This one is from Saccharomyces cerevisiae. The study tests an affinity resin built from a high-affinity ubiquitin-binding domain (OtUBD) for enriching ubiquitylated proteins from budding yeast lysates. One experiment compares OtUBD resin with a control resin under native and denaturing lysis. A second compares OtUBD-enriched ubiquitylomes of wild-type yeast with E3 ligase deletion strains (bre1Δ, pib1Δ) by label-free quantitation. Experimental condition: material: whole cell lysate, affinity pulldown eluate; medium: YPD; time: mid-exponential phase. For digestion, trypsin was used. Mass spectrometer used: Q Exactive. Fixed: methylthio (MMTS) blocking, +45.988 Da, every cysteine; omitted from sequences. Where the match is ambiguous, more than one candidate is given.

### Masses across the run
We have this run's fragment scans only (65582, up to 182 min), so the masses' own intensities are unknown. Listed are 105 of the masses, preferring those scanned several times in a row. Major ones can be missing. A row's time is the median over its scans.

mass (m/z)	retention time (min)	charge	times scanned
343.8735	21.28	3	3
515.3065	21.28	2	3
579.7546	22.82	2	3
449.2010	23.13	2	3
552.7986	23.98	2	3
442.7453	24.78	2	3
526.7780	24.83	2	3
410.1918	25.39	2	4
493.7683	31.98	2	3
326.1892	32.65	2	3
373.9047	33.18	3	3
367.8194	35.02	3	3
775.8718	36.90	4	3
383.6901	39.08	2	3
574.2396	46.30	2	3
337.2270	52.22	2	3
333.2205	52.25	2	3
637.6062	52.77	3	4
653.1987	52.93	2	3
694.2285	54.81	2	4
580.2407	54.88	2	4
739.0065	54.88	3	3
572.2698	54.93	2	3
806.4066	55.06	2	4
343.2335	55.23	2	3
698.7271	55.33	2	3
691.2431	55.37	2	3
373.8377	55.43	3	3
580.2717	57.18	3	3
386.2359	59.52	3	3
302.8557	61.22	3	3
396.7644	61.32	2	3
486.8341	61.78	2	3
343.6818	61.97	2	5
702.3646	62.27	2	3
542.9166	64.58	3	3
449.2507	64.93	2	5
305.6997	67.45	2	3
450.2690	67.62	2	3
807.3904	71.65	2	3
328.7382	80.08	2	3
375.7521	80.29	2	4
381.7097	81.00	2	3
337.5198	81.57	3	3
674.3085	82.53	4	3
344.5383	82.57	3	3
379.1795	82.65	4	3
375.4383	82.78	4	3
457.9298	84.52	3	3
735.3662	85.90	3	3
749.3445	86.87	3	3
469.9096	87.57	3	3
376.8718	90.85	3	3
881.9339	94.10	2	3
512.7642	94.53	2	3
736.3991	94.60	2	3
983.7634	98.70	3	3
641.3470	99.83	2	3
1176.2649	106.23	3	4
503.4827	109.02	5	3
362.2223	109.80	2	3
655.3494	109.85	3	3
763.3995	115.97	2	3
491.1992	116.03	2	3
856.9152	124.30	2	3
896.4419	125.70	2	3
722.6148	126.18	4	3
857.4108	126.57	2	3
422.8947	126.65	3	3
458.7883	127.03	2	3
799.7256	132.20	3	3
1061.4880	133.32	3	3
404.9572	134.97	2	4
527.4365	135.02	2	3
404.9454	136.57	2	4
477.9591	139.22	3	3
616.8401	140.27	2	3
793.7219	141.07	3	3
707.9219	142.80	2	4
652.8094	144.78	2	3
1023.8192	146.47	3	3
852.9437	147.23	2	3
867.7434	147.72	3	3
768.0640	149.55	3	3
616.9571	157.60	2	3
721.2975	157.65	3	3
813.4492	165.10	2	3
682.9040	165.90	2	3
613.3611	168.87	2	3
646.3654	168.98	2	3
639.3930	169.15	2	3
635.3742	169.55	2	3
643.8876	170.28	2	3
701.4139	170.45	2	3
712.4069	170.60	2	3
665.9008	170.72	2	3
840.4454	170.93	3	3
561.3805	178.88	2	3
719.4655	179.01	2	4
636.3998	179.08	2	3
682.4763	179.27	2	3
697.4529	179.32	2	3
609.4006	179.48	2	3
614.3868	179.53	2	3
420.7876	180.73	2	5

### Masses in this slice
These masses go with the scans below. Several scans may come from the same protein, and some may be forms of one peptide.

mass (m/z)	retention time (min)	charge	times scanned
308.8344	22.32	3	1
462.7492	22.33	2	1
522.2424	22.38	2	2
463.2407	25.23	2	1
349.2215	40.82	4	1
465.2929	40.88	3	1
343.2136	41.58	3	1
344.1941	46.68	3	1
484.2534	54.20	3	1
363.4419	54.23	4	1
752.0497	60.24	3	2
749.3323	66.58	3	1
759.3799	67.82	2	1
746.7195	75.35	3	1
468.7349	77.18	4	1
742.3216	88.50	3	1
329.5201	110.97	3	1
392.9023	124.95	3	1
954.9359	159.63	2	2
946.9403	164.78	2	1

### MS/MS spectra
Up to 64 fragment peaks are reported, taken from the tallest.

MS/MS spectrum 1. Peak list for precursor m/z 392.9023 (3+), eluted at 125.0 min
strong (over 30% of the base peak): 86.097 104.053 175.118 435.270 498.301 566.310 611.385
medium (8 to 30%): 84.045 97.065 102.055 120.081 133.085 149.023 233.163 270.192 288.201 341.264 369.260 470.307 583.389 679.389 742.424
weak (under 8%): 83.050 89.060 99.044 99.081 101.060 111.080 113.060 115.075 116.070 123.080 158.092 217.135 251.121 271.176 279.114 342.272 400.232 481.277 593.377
Best match: RLVELMFIR
Match probability: 99%
Source protein: Fatty acid synthase subunit beta (FAS1, P07149)
Peak labels:
84.045 Imm-E-H2O
86.097 Imm-L/I
102.055 Imm-E
104.053 Imm-M
120.081 Imm-F
158.092 y1-NH3
175.118 y1
251.121 int MF-CO
270.192 b2
271.176 y2-NH3
279.114 int MF
288.201 y2
341.264 a3
369.260 b3
435.270 y3
470.307 a4
481.277 b4-NH3
498.301 b4
566.310 y4
583.389 a5
593.377 b5-H2O
611.385 b5
679.389 y5
742.424 b6

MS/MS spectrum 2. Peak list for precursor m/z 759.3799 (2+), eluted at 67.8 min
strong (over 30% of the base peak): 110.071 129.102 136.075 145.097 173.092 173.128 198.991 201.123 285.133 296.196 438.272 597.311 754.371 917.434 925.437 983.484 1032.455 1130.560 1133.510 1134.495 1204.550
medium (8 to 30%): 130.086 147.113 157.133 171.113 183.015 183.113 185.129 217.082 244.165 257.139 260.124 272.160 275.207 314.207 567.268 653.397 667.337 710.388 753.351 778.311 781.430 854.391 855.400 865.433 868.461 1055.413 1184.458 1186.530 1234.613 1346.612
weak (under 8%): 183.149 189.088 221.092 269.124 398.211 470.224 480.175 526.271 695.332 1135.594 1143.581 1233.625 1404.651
Best match: LSIATDYSNDYKK
Match probability: 99%
Source protein: Ceramide very long chain fatty acid hydroxylase SCS7 (SCS7, Q03529)
Peak labels:
129.102 y1-H2O
130.086 y1-NH3
136.075 Imm-Y
145.097 int AT-CO
147.113 y1
157.133 int IA-CO
173.092 int AT
173.128 a2
183.113 b2-H2O
185.129 int IA
189.088 int TD-CO
201.123 b2
217.082 int TD
272.160 int SIA
275.207 y2
296.196 b3-H2O
314.207 b3
438.272 y3
480.175 int DYSN
667.337 y5
754.371 y6
917.434 y7
1032.455 y8
1133.510 y9
1186.530 y10-H2O
1204.550 y10
1404.651 y12

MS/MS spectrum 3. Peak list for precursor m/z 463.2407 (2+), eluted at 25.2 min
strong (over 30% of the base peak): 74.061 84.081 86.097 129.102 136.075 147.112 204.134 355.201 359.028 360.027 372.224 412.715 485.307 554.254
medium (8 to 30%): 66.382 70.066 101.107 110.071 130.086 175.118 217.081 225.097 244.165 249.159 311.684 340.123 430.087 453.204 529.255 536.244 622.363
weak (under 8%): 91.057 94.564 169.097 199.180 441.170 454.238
Best match: TN[Deamidated]SHLPAGK
Match probability: 99%
Source protein: Fatty acid synthase subunit beta (FAS1, P07149)
Peak labels:
70.066 Imm-P
74.061 a1
84.081 Imm-K-NH3
86.097 Imm-L/I
101.107 Imm-K
110.071 Imm-H
129.102 y1-H2O
130.086 y1-NH3
147.112 y1
169.097 int PA
204.134 y2
217.081 b2
225.097 int SH
311.684 y6(2+)
340.123 int N[Deamidated]SH
355.201 y7(2+)
372.224 y4
412.715 y8(2+)
441.170 b4
453.204 int N[Deamidated]SHL
454.238 precursor-H2O(2+)
485.307 y5
536.244 b5-H2O
554.254 b5
622.363 y6

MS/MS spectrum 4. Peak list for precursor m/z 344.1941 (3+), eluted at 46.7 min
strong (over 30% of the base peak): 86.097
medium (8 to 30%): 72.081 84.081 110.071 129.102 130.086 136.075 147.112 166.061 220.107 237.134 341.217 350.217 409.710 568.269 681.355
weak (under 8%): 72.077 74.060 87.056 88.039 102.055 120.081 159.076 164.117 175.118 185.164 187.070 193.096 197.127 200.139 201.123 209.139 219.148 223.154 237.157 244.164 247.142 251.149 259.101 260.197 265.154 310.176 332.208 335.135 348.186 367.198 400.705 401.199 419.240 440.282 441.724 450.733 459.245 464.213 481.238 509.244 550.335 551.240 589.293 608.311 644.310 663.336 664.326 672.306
Best match: LVHLSNGYK
Match probability: 99%
Source protein: Fatty acid synthase subunit beta (FAS1, P07149)
Peak labels:
72.081 Imm-V
74.060 y1(2+)
84.081 Imm-K-NH3
86.097 Imm-L/I
87.056 Imm-N
110.071 Imm-H
129.102 y1-H2O
130.086 y1-NH3
136.075 Imm-Y
147.112 y1
185.164 a2
201.123 int LS
209.139 int VH-CO
223.154 int HL-CO
237.134 int VH
251.149 int HL
259.101 int SNG
310.176 y2
332.208 b3-H2O
335.135 int NGY
350.217 b3
367.198 y3
400.705 y7-H2O(2+)
401.199 y7-NH3(2+)
409.710 y7(2+)
450.733 y8-NH3(2+)
459.245 y8(2+)
464.213 y4-NH3
481.238 y4
550.335 b5
551.240 y5-NH3
568.269 y5
664.326 y6-NH3
681.355 y6

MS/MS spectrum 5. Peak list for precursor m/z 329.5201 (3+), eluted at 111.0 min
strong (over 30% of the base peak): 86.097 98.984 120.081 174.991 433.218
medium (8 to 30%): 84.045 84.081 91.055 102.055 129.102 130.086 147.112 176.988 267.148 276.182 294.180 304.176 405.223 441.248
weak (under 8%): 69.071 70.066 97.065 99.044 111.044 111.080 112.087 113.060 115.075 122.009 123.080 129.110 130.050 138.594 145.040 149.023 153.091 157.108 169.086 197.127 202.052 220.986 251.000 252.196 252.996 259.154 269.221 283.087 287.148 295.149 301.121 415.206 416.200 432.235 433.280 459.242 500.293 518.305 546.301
Best match: RFEIFFK
Match probability: 99%
Source protein: Fatty acid synthase subunit beta (FAS1, P07149)
Peak labels:
84.045 Imm-E-H2O
84.081 Imm-K-NH3
86.097 Imm-L/I
102.055 Imm-E
112.087 Imm-R-NH3
120.081 Imm-F
129.102 y1-H2O
130.086 y1-NH3
147.112 y1
276.182 a2
287.148 b2-NH3
294.180 y2
304.176 b2
405.223 a3
415.206 b3-H2O
433.218 b3
441.248 y3
518.305 a4
546.301 b4

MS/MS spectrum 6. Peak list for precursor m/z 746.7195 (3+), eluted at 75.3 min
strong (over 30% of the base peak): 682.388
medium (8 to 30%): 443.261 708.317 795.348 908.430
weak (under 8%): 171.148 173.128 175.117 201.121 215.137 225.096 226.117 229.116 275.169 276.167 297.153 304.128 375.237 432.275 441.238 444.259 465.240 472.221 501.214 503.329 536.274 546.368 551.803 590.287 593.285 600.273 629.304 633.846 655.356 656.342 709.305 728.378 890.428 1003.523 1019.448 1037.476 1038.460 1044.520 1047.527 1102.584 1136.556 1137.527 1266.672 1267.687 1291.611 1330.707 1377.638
Best match: KVFKPSQGMVVEISN[Deamidated]GNTSSK
Match probability: 98%
Source protein: Fatty acid synthase subunit beta (FAS1, P07149)
Peak labels:
297.153 y6(2+)
375.237 b3
501.214 int PSQGM
503.329 b4
536.274 y5
551.803 b10(2+)
593.285 y6
708.317 y7
795.348 y8
890.428 y9-H2O
908.430 y9
1003.523 b9
1019.448 y10-H2O
1037.476 y10
1136.556 y11
1330.707 b12

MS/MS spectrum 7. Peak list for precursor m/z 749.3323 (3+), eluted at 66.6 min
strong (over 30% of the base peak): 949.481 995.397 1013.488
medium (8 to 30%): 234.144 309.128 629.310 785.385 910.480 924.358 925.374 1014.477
Best match: GGGHHSFEDAHTPMLQM[Oxidation]YSK
Match probability: 80%
Competing matches: GGGHHSFEDAHTPM[Oxidation]LQMYSK (5%)
The doubt is over which residue is modified.
Source protein: Fatty acid synthase subunit beta (FAS1, P07149)
Peak labels for the first candidate:
234.144 y2
309.128 b4
785.385 y6
924.358 b9
949.481 y8-CH4SO
995.397 b10
1013.488 y8

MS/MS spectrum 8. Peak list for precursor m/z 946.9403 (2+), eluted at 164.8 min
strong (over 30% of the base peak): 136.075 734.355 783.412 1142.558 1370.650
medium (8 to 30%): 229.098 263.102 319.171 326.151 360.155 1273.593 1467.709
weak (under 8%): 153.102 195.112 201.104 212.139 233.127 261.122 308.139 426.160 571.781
Best match: FDYPPMPFDGFLFGSR
Match probability: 90%
Source protein: Fatty acid synthase subunit beta (FAS1, P07149)
Peak labels:
136.075 Imm-Y
195.112 int PP
201.104 int PM-CO
229.098 int PM
233.127 int YP-CO
261.122 int YP
263.102 b2
319.171 y3
326.151 int PPM
360.155 int PFD
426.160 b3
571.781 y10(2+)
734.355 y13(2+)
783.412 y7
1142.558 y10
1273.593 y11
1370.650 y12
1467.709 y13

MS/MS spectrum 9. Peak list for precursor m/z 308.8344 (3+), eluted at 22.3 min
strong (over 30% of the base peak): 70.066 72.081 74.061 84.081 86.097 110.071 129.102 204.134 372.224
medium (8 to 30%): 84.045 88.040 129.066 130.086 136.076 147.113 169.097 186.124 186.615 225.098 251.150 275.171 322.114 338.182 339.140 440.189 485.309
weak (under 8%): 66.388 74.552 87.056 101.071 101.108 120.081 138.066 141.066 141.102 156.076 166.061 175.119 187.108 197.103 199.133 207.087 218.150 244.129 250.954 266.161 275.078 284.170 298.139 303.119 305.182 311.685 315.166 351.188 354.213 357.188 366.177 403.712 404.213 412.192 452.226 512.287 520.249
Relative to scan 3, this peptide measures about 0.99 Da lighter. Shared peaks include scan 3's y1, y2, y4, y5 and y6(2+). Moved by the same mass: that scan's b4 to 440.189.
Best match: TNSHLPAGK
Match probability: 99%
Source protein: Fatty acid synthase subunit beta (FAS1, P07149)
Peak labels:
70.066 Imm-P
74.061 y1(2+)
84.081 Imm-K-NH3
86.097 Imm-L/I
87.056 Imm-N
101.071 int AG-CO
101.108 Imm-K
110.071 Imm-H
129.066 int AG
129.102 y1-H2O
130.086 y1-NH3
141.102 int PA-CO
147.113 y1
169.097 int PA
186.124 y2-H2O
186.615 y4(2+)
187.108 y2-NH3
197.103 int SH-CO
204.134 y2
207.087 int SH-H2O
225.098 int SH
251.150 int HL
275.171 y3
311.685 y6(2+)
338.182 int SHL
339.140 int NSH
354.213 y4-H2O
372.224 y4
403.712 y8-NH3(2+)
412.192 a4
440.189 b4
452.226 int NSHL
485.309 y5

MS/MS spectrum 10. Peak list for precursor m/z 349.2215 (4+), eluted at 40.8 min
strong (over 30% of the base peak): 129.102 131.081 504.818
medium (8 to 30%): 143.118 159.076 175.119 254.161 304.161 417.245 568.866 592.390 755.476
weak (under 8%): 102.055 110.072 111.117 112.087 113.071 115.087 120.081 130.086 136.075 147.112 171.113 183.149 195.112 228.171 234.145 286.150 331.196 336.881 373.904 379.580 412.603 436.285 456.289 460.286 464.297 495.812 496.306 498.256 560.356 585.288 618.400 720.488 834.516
Best match: SAVKPRPLKLER
Match probability: 99%
Source protein: Fatty acid synthase subunit beta (FAS1, P07149)
Peak labels:
102.055 Imm-E
112.087 Imm-R-NH3
131.081 a2
143.118 int AV-CO
159.076 b2
171.113 int AV
175.119 y1
228.171 int VK
254.161 int PR
286.150 y2-H2O
304.161 y2
336.881 y8(3+)
379.580 y9(3+)
412.603 y10(3+)
417.245 y3
436.285 y11(3+)
456.289 y7(2+)
464.297 int PRPL
495.812 y8-H2O(2+)
496.306 y8-NH3(2+)
504.818 y8(2+)
560.356 y9-NH3(2+)
568.866 y9(2+)
592.390 int PRPLK
618.400 y10(2+)
755.476 y6

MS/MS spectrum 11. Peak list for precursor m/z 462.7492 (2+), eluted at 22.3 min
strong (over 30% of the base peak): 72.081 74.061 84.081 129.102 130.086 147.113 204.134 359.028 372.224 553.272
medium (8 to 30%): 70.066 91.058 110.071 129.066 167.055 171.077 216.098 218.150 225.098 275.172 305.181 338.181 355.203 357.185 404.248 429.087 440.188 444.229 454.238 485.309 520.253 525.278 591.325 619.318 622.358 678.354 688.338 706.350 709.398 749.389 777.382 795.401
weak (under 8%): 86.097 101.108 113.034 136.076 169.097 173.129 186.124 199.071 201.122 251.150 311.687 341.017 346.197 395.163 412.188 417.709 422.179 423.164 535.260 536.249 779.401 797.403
Same neutral mass as scan 9, at another charge and at about the same time. Recurring here: scan 9's b4, y1, y2, y3, y4, y5 and y6(2+).
Best match: TNSHLPAGK
Match probability: 99%
Source protein: Fatty acid synthase subunit beta (FAS1, P07149)
Peak labels:
70.066 Imm-P
74.061 a1
84.081 Imm-K-NH3
86.097 Imm-L/I
101.108 Imm-K
110.071 Imm-H
129.066 int AG
129.102 y1-H2O
130.086 y1-NH3
147.113 y1
169.097 int PA
186.124 y2-H2O
199.071 b2-NH3
204.134 y2
216.098 b2
225.098 int SH
251.150 int HL
275.172 y3
311.687 y6(2+)
338.181 int SHL
346.197 y7-H2O(2+)
355.203 y7(2+)
372.224 y4
422.179 b4-H2O
423.164 b4-NH3
440.188 b4
454.238 precursor-NH3(2+)
485.309 y5
525.278 a5
535.260 b5-H2O
536.249 b5-NH3
553.272 b5
709.398 y7

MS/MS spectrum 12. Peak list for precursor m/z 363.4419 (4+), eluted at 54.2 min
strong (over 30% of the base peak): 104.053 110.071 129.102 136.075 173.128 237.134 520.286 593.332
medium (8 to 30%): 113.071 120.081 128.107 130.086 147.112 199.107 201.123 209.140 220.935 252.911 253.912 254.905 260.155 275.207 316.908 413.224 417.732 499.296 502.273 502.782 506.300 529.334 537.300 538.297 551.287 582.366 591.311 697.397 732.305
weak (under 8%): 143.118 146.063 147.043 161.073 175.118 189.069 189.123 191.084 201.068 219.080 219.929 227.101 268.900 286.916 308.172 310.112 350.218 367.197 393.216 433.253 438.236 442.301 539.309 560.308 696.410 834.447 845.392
Best match: SIMDGIHDGHIKK
Match probability: 99%
Source protein: Fatty acid synthase subunit beta (FAS1, P07149)
Peak labels:
104.053 Imm-M
110.071 Imm-H
129.102 y1-H2O
130.086 y1-NH3
147.112 y1
173.128 a2
201.123 b2
275.207 y2
308.172 int GIH
310.112 int HDG
417.732 y7(2+)
502.782 y9(2+)
551.287 y10-H2O(2+)
582.366 y5
697.397 y6

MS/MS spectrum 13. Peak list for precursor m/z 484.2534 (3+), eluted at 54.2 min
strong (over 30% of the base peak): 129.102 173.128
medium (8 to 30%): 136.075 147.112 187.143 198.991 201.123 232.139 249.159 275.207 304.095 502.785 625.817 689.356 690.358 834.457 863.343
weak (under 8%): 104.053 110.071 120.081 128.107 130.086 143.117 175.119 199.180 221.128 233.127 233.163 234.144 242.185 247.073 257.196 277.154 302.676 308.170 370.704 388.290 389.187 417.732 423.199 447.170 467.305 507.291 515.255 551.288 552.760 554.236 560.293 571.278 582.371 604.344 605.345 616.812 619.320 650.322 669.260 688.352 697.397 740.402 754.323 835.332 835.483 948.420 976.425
The same neutral mass as scan 12, at another charge and at about the same time. Shared peaks include that scan's b2, y1, y2, y5, y6, y7(2+) and y9(2+).
Best match: SIMDGIHDGHIKK
Match probability: 99%
Source protein: Fatty acid synthase subunit beta (FAS1, P07149)
Peak labels:
104.053 Imm-M
110.071 Imm-H
129.102 y1-H2O
130.086 y1-NH3
147.112 y1
173.128 a2
201.123 b2
242.185 int IK
247.073 int MD
257.196 y2-H2O
275.207 y2
304.095 int MDG
308.170 int GIH
388.290 y3
417.732 y7(2+)
423.199 int DGIH
447.170 int HDGH
502.785 y9(2+)
551.288 y10-H2O(2+)
560.293 y10(2+)
582.371 y5
616.812 y11-H2O(2+)
625.817 y11(2+)
697.397 y6
834.457 y7

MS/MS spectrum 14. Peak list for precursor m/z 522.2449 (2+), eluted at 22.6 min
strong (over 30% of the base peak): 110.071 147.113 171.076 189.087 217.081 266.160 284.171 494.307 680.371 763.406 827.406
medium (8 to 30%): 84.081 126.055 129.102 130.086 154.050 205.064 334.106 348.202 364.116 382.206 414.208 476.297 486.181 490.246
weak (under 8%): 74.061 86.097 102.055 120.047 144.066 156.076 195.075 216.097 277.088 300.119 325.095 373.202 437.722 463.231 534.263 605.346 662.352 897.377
Best match: SEM[Oxidation]GEPIHK
Match probability: 99%
Source protein: Fatty acid synthase subunit beta (FAS1, P07149)
Peak labels:
84.081 Imm-K-NH3
86.097 Imm-L/I
102.055 Imm-E
110.071 Imm-H
129.102 y1-H2O
130.086 y1-NH3
147.113 y1
189.087 a2
205.064 int M[Oxidation]G
217.081 b2
266.160 y2-H2O
284.171 y2
300.119 b3-CH4SO
334.106 int EM[Oxidation]G
348.202 int PIH
364.116 b3
382.206 y7-CH4SO(2+)
414.208 y7(2+)
476.297 y4-H2O
486.181 b5-CH4SO
490.246 precursor-CH4SO(2+)
494.307 y4
680.371 y6
763.406 y7-CH4SO
827.406 y7
897.377 b8

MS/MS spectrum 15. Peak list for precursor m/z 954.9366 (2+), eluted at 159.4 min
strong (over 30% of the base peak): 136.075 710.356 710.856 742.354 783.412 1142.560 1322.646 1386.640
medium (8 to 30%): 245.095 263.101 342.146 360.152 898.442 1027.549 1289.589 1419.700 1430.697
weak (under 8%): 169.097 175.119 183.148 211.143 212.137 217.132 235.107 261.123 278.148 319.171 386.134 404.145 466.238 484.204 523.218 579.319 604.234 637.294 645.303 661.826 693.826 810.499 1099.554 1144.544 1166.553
Relative to scan 8, this peptide measures about 15.99 Da heavier. Shared peaks include scan 8's b2, y3, y7 and y10. Moved by the same mass, divided by the ion's charge: scan 8's y11 to 1289.589, y12 to 1386.640, y13(2+) to 742.354.
Best match: FDYPPM[Oxidation]PFDGFLFGSR
Match probability: 99%
Source protein: Fatty acid synthase subunit beta (FAS1, P07149)
Peak labels:
136.075 Imm-Y
175.119 y1
235.107 a2
245.095 b2-H2O
261.123 int YP
263.101 b2
319.171 y3
342.146 int PPM[Oxidation]
360.152 int PFD
466.238 y4
523.218 b4
579.319 y5
645.303 y11(2+)
661.826 y12-CH4SO(2+)
693.826 y12(2+)
710.356 y13-CH4SO(2+)
710.856 y13-CH4SO(2+) isotope
742.354 y13(2+)
783.412 y7
898.442 y8
1142.560 y10
1289.589 y11
1322.646 y12-CH4SO
1386.640 y12
1419.700 y13-CH4SO

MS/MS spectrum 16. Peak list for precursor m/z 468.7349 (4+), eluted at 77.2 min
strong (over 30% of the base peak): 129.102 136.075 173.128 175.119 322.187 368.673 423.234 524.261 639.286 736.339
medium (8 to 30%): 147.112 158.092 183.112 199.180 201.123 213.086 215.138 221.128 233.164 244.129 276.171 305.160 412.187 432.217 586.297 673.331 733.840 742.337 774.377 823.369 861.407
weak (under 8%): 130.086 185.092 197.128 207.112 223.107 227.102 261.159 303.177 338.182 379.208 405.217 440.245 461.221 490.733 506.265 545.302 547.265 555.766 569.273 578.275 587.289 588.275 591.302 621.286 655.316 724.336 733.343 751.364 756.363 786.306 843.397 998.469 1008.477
Best match: IFKEINEHSTSYTFR
Match probability: 90%
Source protein: Fatty acid synthase subunit beta (FAS1, P07149)
Peak labels:
136.075 Imm-Y
158.092 y1-NH3
175.119 y1
233.164 a2
261.159 b2
305.160 y2-NH3
322.187 y2
412.187 int YTF
423.234 y3
490.733 y8-H2O(2+)
506.265 b8(2+)
569.273 y4-NH3
586.297 y4
591.302 b10-H2O(2+)
621.286 y10(2+)
655.316 y5-H2O
673.331 y5
733.343 y12-H2O(2+)
733.840 y12-H2O(2+) isotope
742.337 y12(2+)
756.363 y6-H2O
774.377 y6
843.397 y7-H2O
861.407 y7
998.469 y8

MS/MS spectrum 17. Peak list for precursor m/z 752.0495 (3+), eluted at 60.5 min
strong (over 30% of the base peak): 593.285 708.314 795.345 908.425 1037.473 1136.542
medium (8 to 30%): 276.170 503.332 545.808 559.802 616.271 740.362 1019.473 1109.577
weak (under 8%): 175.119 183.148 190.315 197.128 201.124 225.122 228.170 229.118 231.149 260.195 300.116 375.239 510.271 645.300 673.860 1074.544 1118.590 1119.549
Relative to scan 6, the neutral mass is about 15.99 Da heavier. Recurring here: that scan's b3, b4, y6, y7, y8, y9, y10 and y11. Moved by the same mass, divided by the ion's charge: scan 6's b10(2+) to 559.802.
Best match: KVFKPSQGM[Oxidation]VVEISN[Deamidated]GNTSSK
Match probability: 98%
Source protein: Fatty acid synthase subunit beta (FAS1, P07149)
Peak labels:
201.124 int IS
228.170 b2
229.118 int VE
276.170 int FK
375.239 b3
503.332 b4
510.271 b9(2+)
559.802 b10(2+)
593.285 y6
616.271 int PSQGM[Oxidation]V
673.860 b12(2+)
708.314 y7
795.345 y8
908.425 y9
1019.473 y10-H2O
1037.473 y10
1118.590 b10
1136.542 y11

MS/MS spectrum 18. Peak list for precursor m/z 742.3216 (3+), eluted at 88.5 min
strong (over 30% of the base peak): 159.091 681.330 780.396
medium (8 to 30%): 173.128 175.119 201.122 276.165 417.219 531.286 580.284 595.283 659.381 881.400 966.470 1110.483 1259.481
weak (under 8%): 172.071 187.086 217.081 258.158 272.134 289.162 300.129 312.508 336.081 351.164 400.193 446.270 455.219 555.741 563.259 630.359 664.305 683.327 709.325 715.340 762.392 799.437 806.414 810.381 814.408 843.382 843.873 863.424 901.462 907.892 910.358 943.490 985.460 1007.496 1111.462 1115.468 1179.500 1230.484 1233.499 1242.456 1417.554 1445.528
Best match: TVQEHNTANDCWVTYQNR
Match probability: 99%
Source protein: Ceramide very long chain fatty acid hydroxylase SCS7 (SCS7, Q03529)
Peak labels:
159.091 Imm-W
173.128 a2
175.119 y1
201.122 b2
272.134 y2-NH3
289.162 y2
336.081 int CW
400.193 y3-NH3
417.219 y3
555.741 b10(2+)
563.259 y4-NH3
580.284 y4
595.283 b5
664.305 y5-NH3
681.330 y5
709.325 b6
762.392 y6-H2O
780.396 y6
810.381 b7
881.400 b8
966.470 y7
1110.483 b10
1115.468 y8
1230.484 y9
1242.456 b11-NH3
1259.481 b11

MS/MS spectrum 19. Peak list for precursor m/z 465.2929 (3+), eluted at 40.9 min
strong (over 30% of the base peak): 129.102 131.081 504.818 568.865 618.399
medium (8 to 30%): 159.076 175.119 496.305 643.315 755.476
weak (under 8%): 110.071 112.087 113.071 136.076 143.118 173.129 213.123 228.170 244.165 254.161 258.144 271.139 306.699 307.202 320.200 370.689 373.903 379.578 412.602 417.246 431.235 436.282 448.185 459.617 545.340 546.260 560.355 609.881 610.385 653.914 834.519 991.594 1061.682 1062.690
Same neutral mass as scan 10, in a different charge state and at about the same time. Shared peaks include scan 10's y3, y6, y8(2+), y9(2+), y9(3+), y10(2+), y10(3+) and y11(3+).
Best match: SAVKPRPLKLER
Match probability: 99%
Source protein: Fatty acid synthase subunit beta (FAS1, P07149)
Peak labels:
112.087 Imm-R-NH3
131.081 a2
159.076 b2
175.119 y1
228.170 int VK
254.161 int PR
258.144 b3
320.200 b6(2+)
379.578 y9(3+)
412.602 y10(3+)
417.246 y3
436.282 y11(3+)
459.617 precursor-NH3(3+)
496.305 y8-NH3(2+)
504.818 y8(2+)
545.340 y4
560.355 y9-NH3(2+)
568.865 y9(2+)
609.881 y10-NH3(2+)
610.385 y10-NH3(2+) isotope
618.399 y10(2+)
653.914 y11(2+)
755.476 y6
991.594 y8-NH3

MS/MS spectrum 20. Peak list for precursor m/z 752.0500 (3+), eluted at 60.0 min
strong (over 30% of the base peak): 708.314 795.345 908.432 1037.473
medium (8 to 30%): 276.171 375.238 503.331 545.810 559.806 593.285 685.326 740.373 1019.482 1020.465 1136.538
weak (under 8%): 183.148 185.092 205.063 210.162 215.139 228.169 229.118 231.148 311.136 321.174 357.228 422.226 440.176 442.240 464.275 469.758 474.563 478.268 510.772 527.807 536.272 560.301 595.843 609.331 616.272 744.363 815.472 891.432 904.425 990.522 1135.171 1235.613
The same precursor as scan 17. Shared peaks include scan 17's b4, b10(2+), y6, y7, y8, y9, y10 and y11.
Best match: KVFKPSQGM[Oxidation]VVEISN[Deamidated]GNTSSK
Match probability: 98%
Source protein: Fatty acid synthase subunit beta (FAS1, P07149)
Peak labels:
185.092 int PS
205.063 int GM[Oxidation]
210.162 b2-H2O
228.169 b2
229.118 int VE
276.171 int FK
321.174 y3
357.228 b3-H2O
375.238 b3
422.226 y4
503.331 b4
536.272 y5
559.806 b10(2+)
593.285 y6
609.331 b11(2+)
616.272 int PSQGM[Oxidation]V
708.314 y7
795.345 y8
815.472 b7
908.432 y9
1037.473 y10
1136.538 y11
1235.613 y12

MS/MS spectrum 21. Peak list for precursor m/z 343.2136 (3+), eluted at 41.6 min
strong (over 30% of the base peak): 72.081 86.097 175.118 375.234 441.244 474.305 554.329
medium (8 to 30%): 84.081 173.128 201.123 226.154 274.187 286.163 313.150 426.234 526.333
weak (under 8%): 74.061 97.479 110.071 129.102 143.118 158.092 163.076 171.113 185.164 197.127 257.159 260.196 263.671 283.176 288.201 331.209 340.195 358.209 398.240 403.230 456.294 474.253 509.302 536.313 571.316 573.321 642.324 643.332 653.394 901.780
Best match: KPTGGIVTVR
Match probability: 99%
Source protein: Fatty acid synthase subunit beta (FAS1, P07149)
Peak labels:
72.081 Imm-V
74.061 Imm-T
84.081 Imm-K-NH3
86.097 Imm-L/I
143.118 int GI-CO
158.092 y1-NH3
171.113 int GI
173.128 int VT-CO
175.118 y1
201.123 int VT
226.154 b2
257.159 y2-NH3
274.187 y2
313.150 int PTGG
358.209 y3-NH3
375.234 y3
426.234 int PTGGI
441.244 b5
456.294 y4-H2O
474.305 y4
526.333 a6
536.313 b6-H2O
554.329 b6
653.394 b7

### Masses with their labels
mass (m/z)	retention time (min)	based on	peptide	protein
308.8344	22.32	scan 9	TNSHLPAGK	FAS1
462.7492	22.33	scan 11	TNSHLPAGK	FAS1
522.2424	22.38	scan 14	SEM[Oxidation]GEPIHK	FAS1
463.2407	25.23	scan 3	TN[Deamidated]SHLPAGK	FAS1
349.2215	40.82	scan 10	SAVKPRPLKLER	FAS1
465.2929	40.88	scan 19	SAVKPRPLKLER	FAS1
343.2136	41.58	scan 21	KPTGGIVTVR	FAS1
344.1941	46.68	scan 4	LVHLSNGYK	FAS1
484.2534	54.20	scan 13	SIMDGIHDGHIKK	FAS1
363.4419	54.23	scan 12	SIMDGIHDGHIKK	FAS1
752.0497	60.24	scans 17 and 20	KVFKPSQGM[Oxidation]VVEISN[Deamidated]GNTSSK	FAS1
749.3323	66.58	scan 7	GGGHHSFEDAHTPMLQM[Oxidation]YSK (site uncertain)	FAS1
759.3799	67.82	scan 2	LSIATDYSNDYKK	SCS7
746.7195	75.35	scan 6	KVFKPSQGMVVEISN[Deamidated]GNTSSK	FAS1
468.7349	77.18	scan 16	IFKEINEHSTSYTFR	FAS1
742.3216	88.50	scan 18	TVQEHNTANDCWVTYQNR	SCS7
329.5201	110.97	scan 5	RFEIFFK	FAS1
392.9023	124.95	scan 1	RLVELMFIR	FAS1
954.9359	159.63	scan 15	FDYPPM[Oxidation]PFDGFLFGSR	FAS1
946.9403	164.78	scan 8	FDYPPMPFDGFLFGSR	FAS1

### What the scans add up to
- Scans 1, 3, 4, 5, 6, 7, 8, 9, 10, 11, 12, 13, 14, 15, 16, 17, 19, 20 and 21: 12 peptides of Fatty acid synthase subunit beta (FAS1, P07149). These scans cover residues 356-364, 737-756, 789-804, 838-856, 925-933, 1024-1030, 1072-1084, 1172-1192, 1350-1358, 1751-1765 and 1951-1962 of its 2051 residues.
- Scans 2 and 18: 2 peptides of Ceramide very long chain fatty acid hydroxylase SCS7 (SCS7, Q03529). These scans cover residues 16-33 and 132-144 of its 384 residues.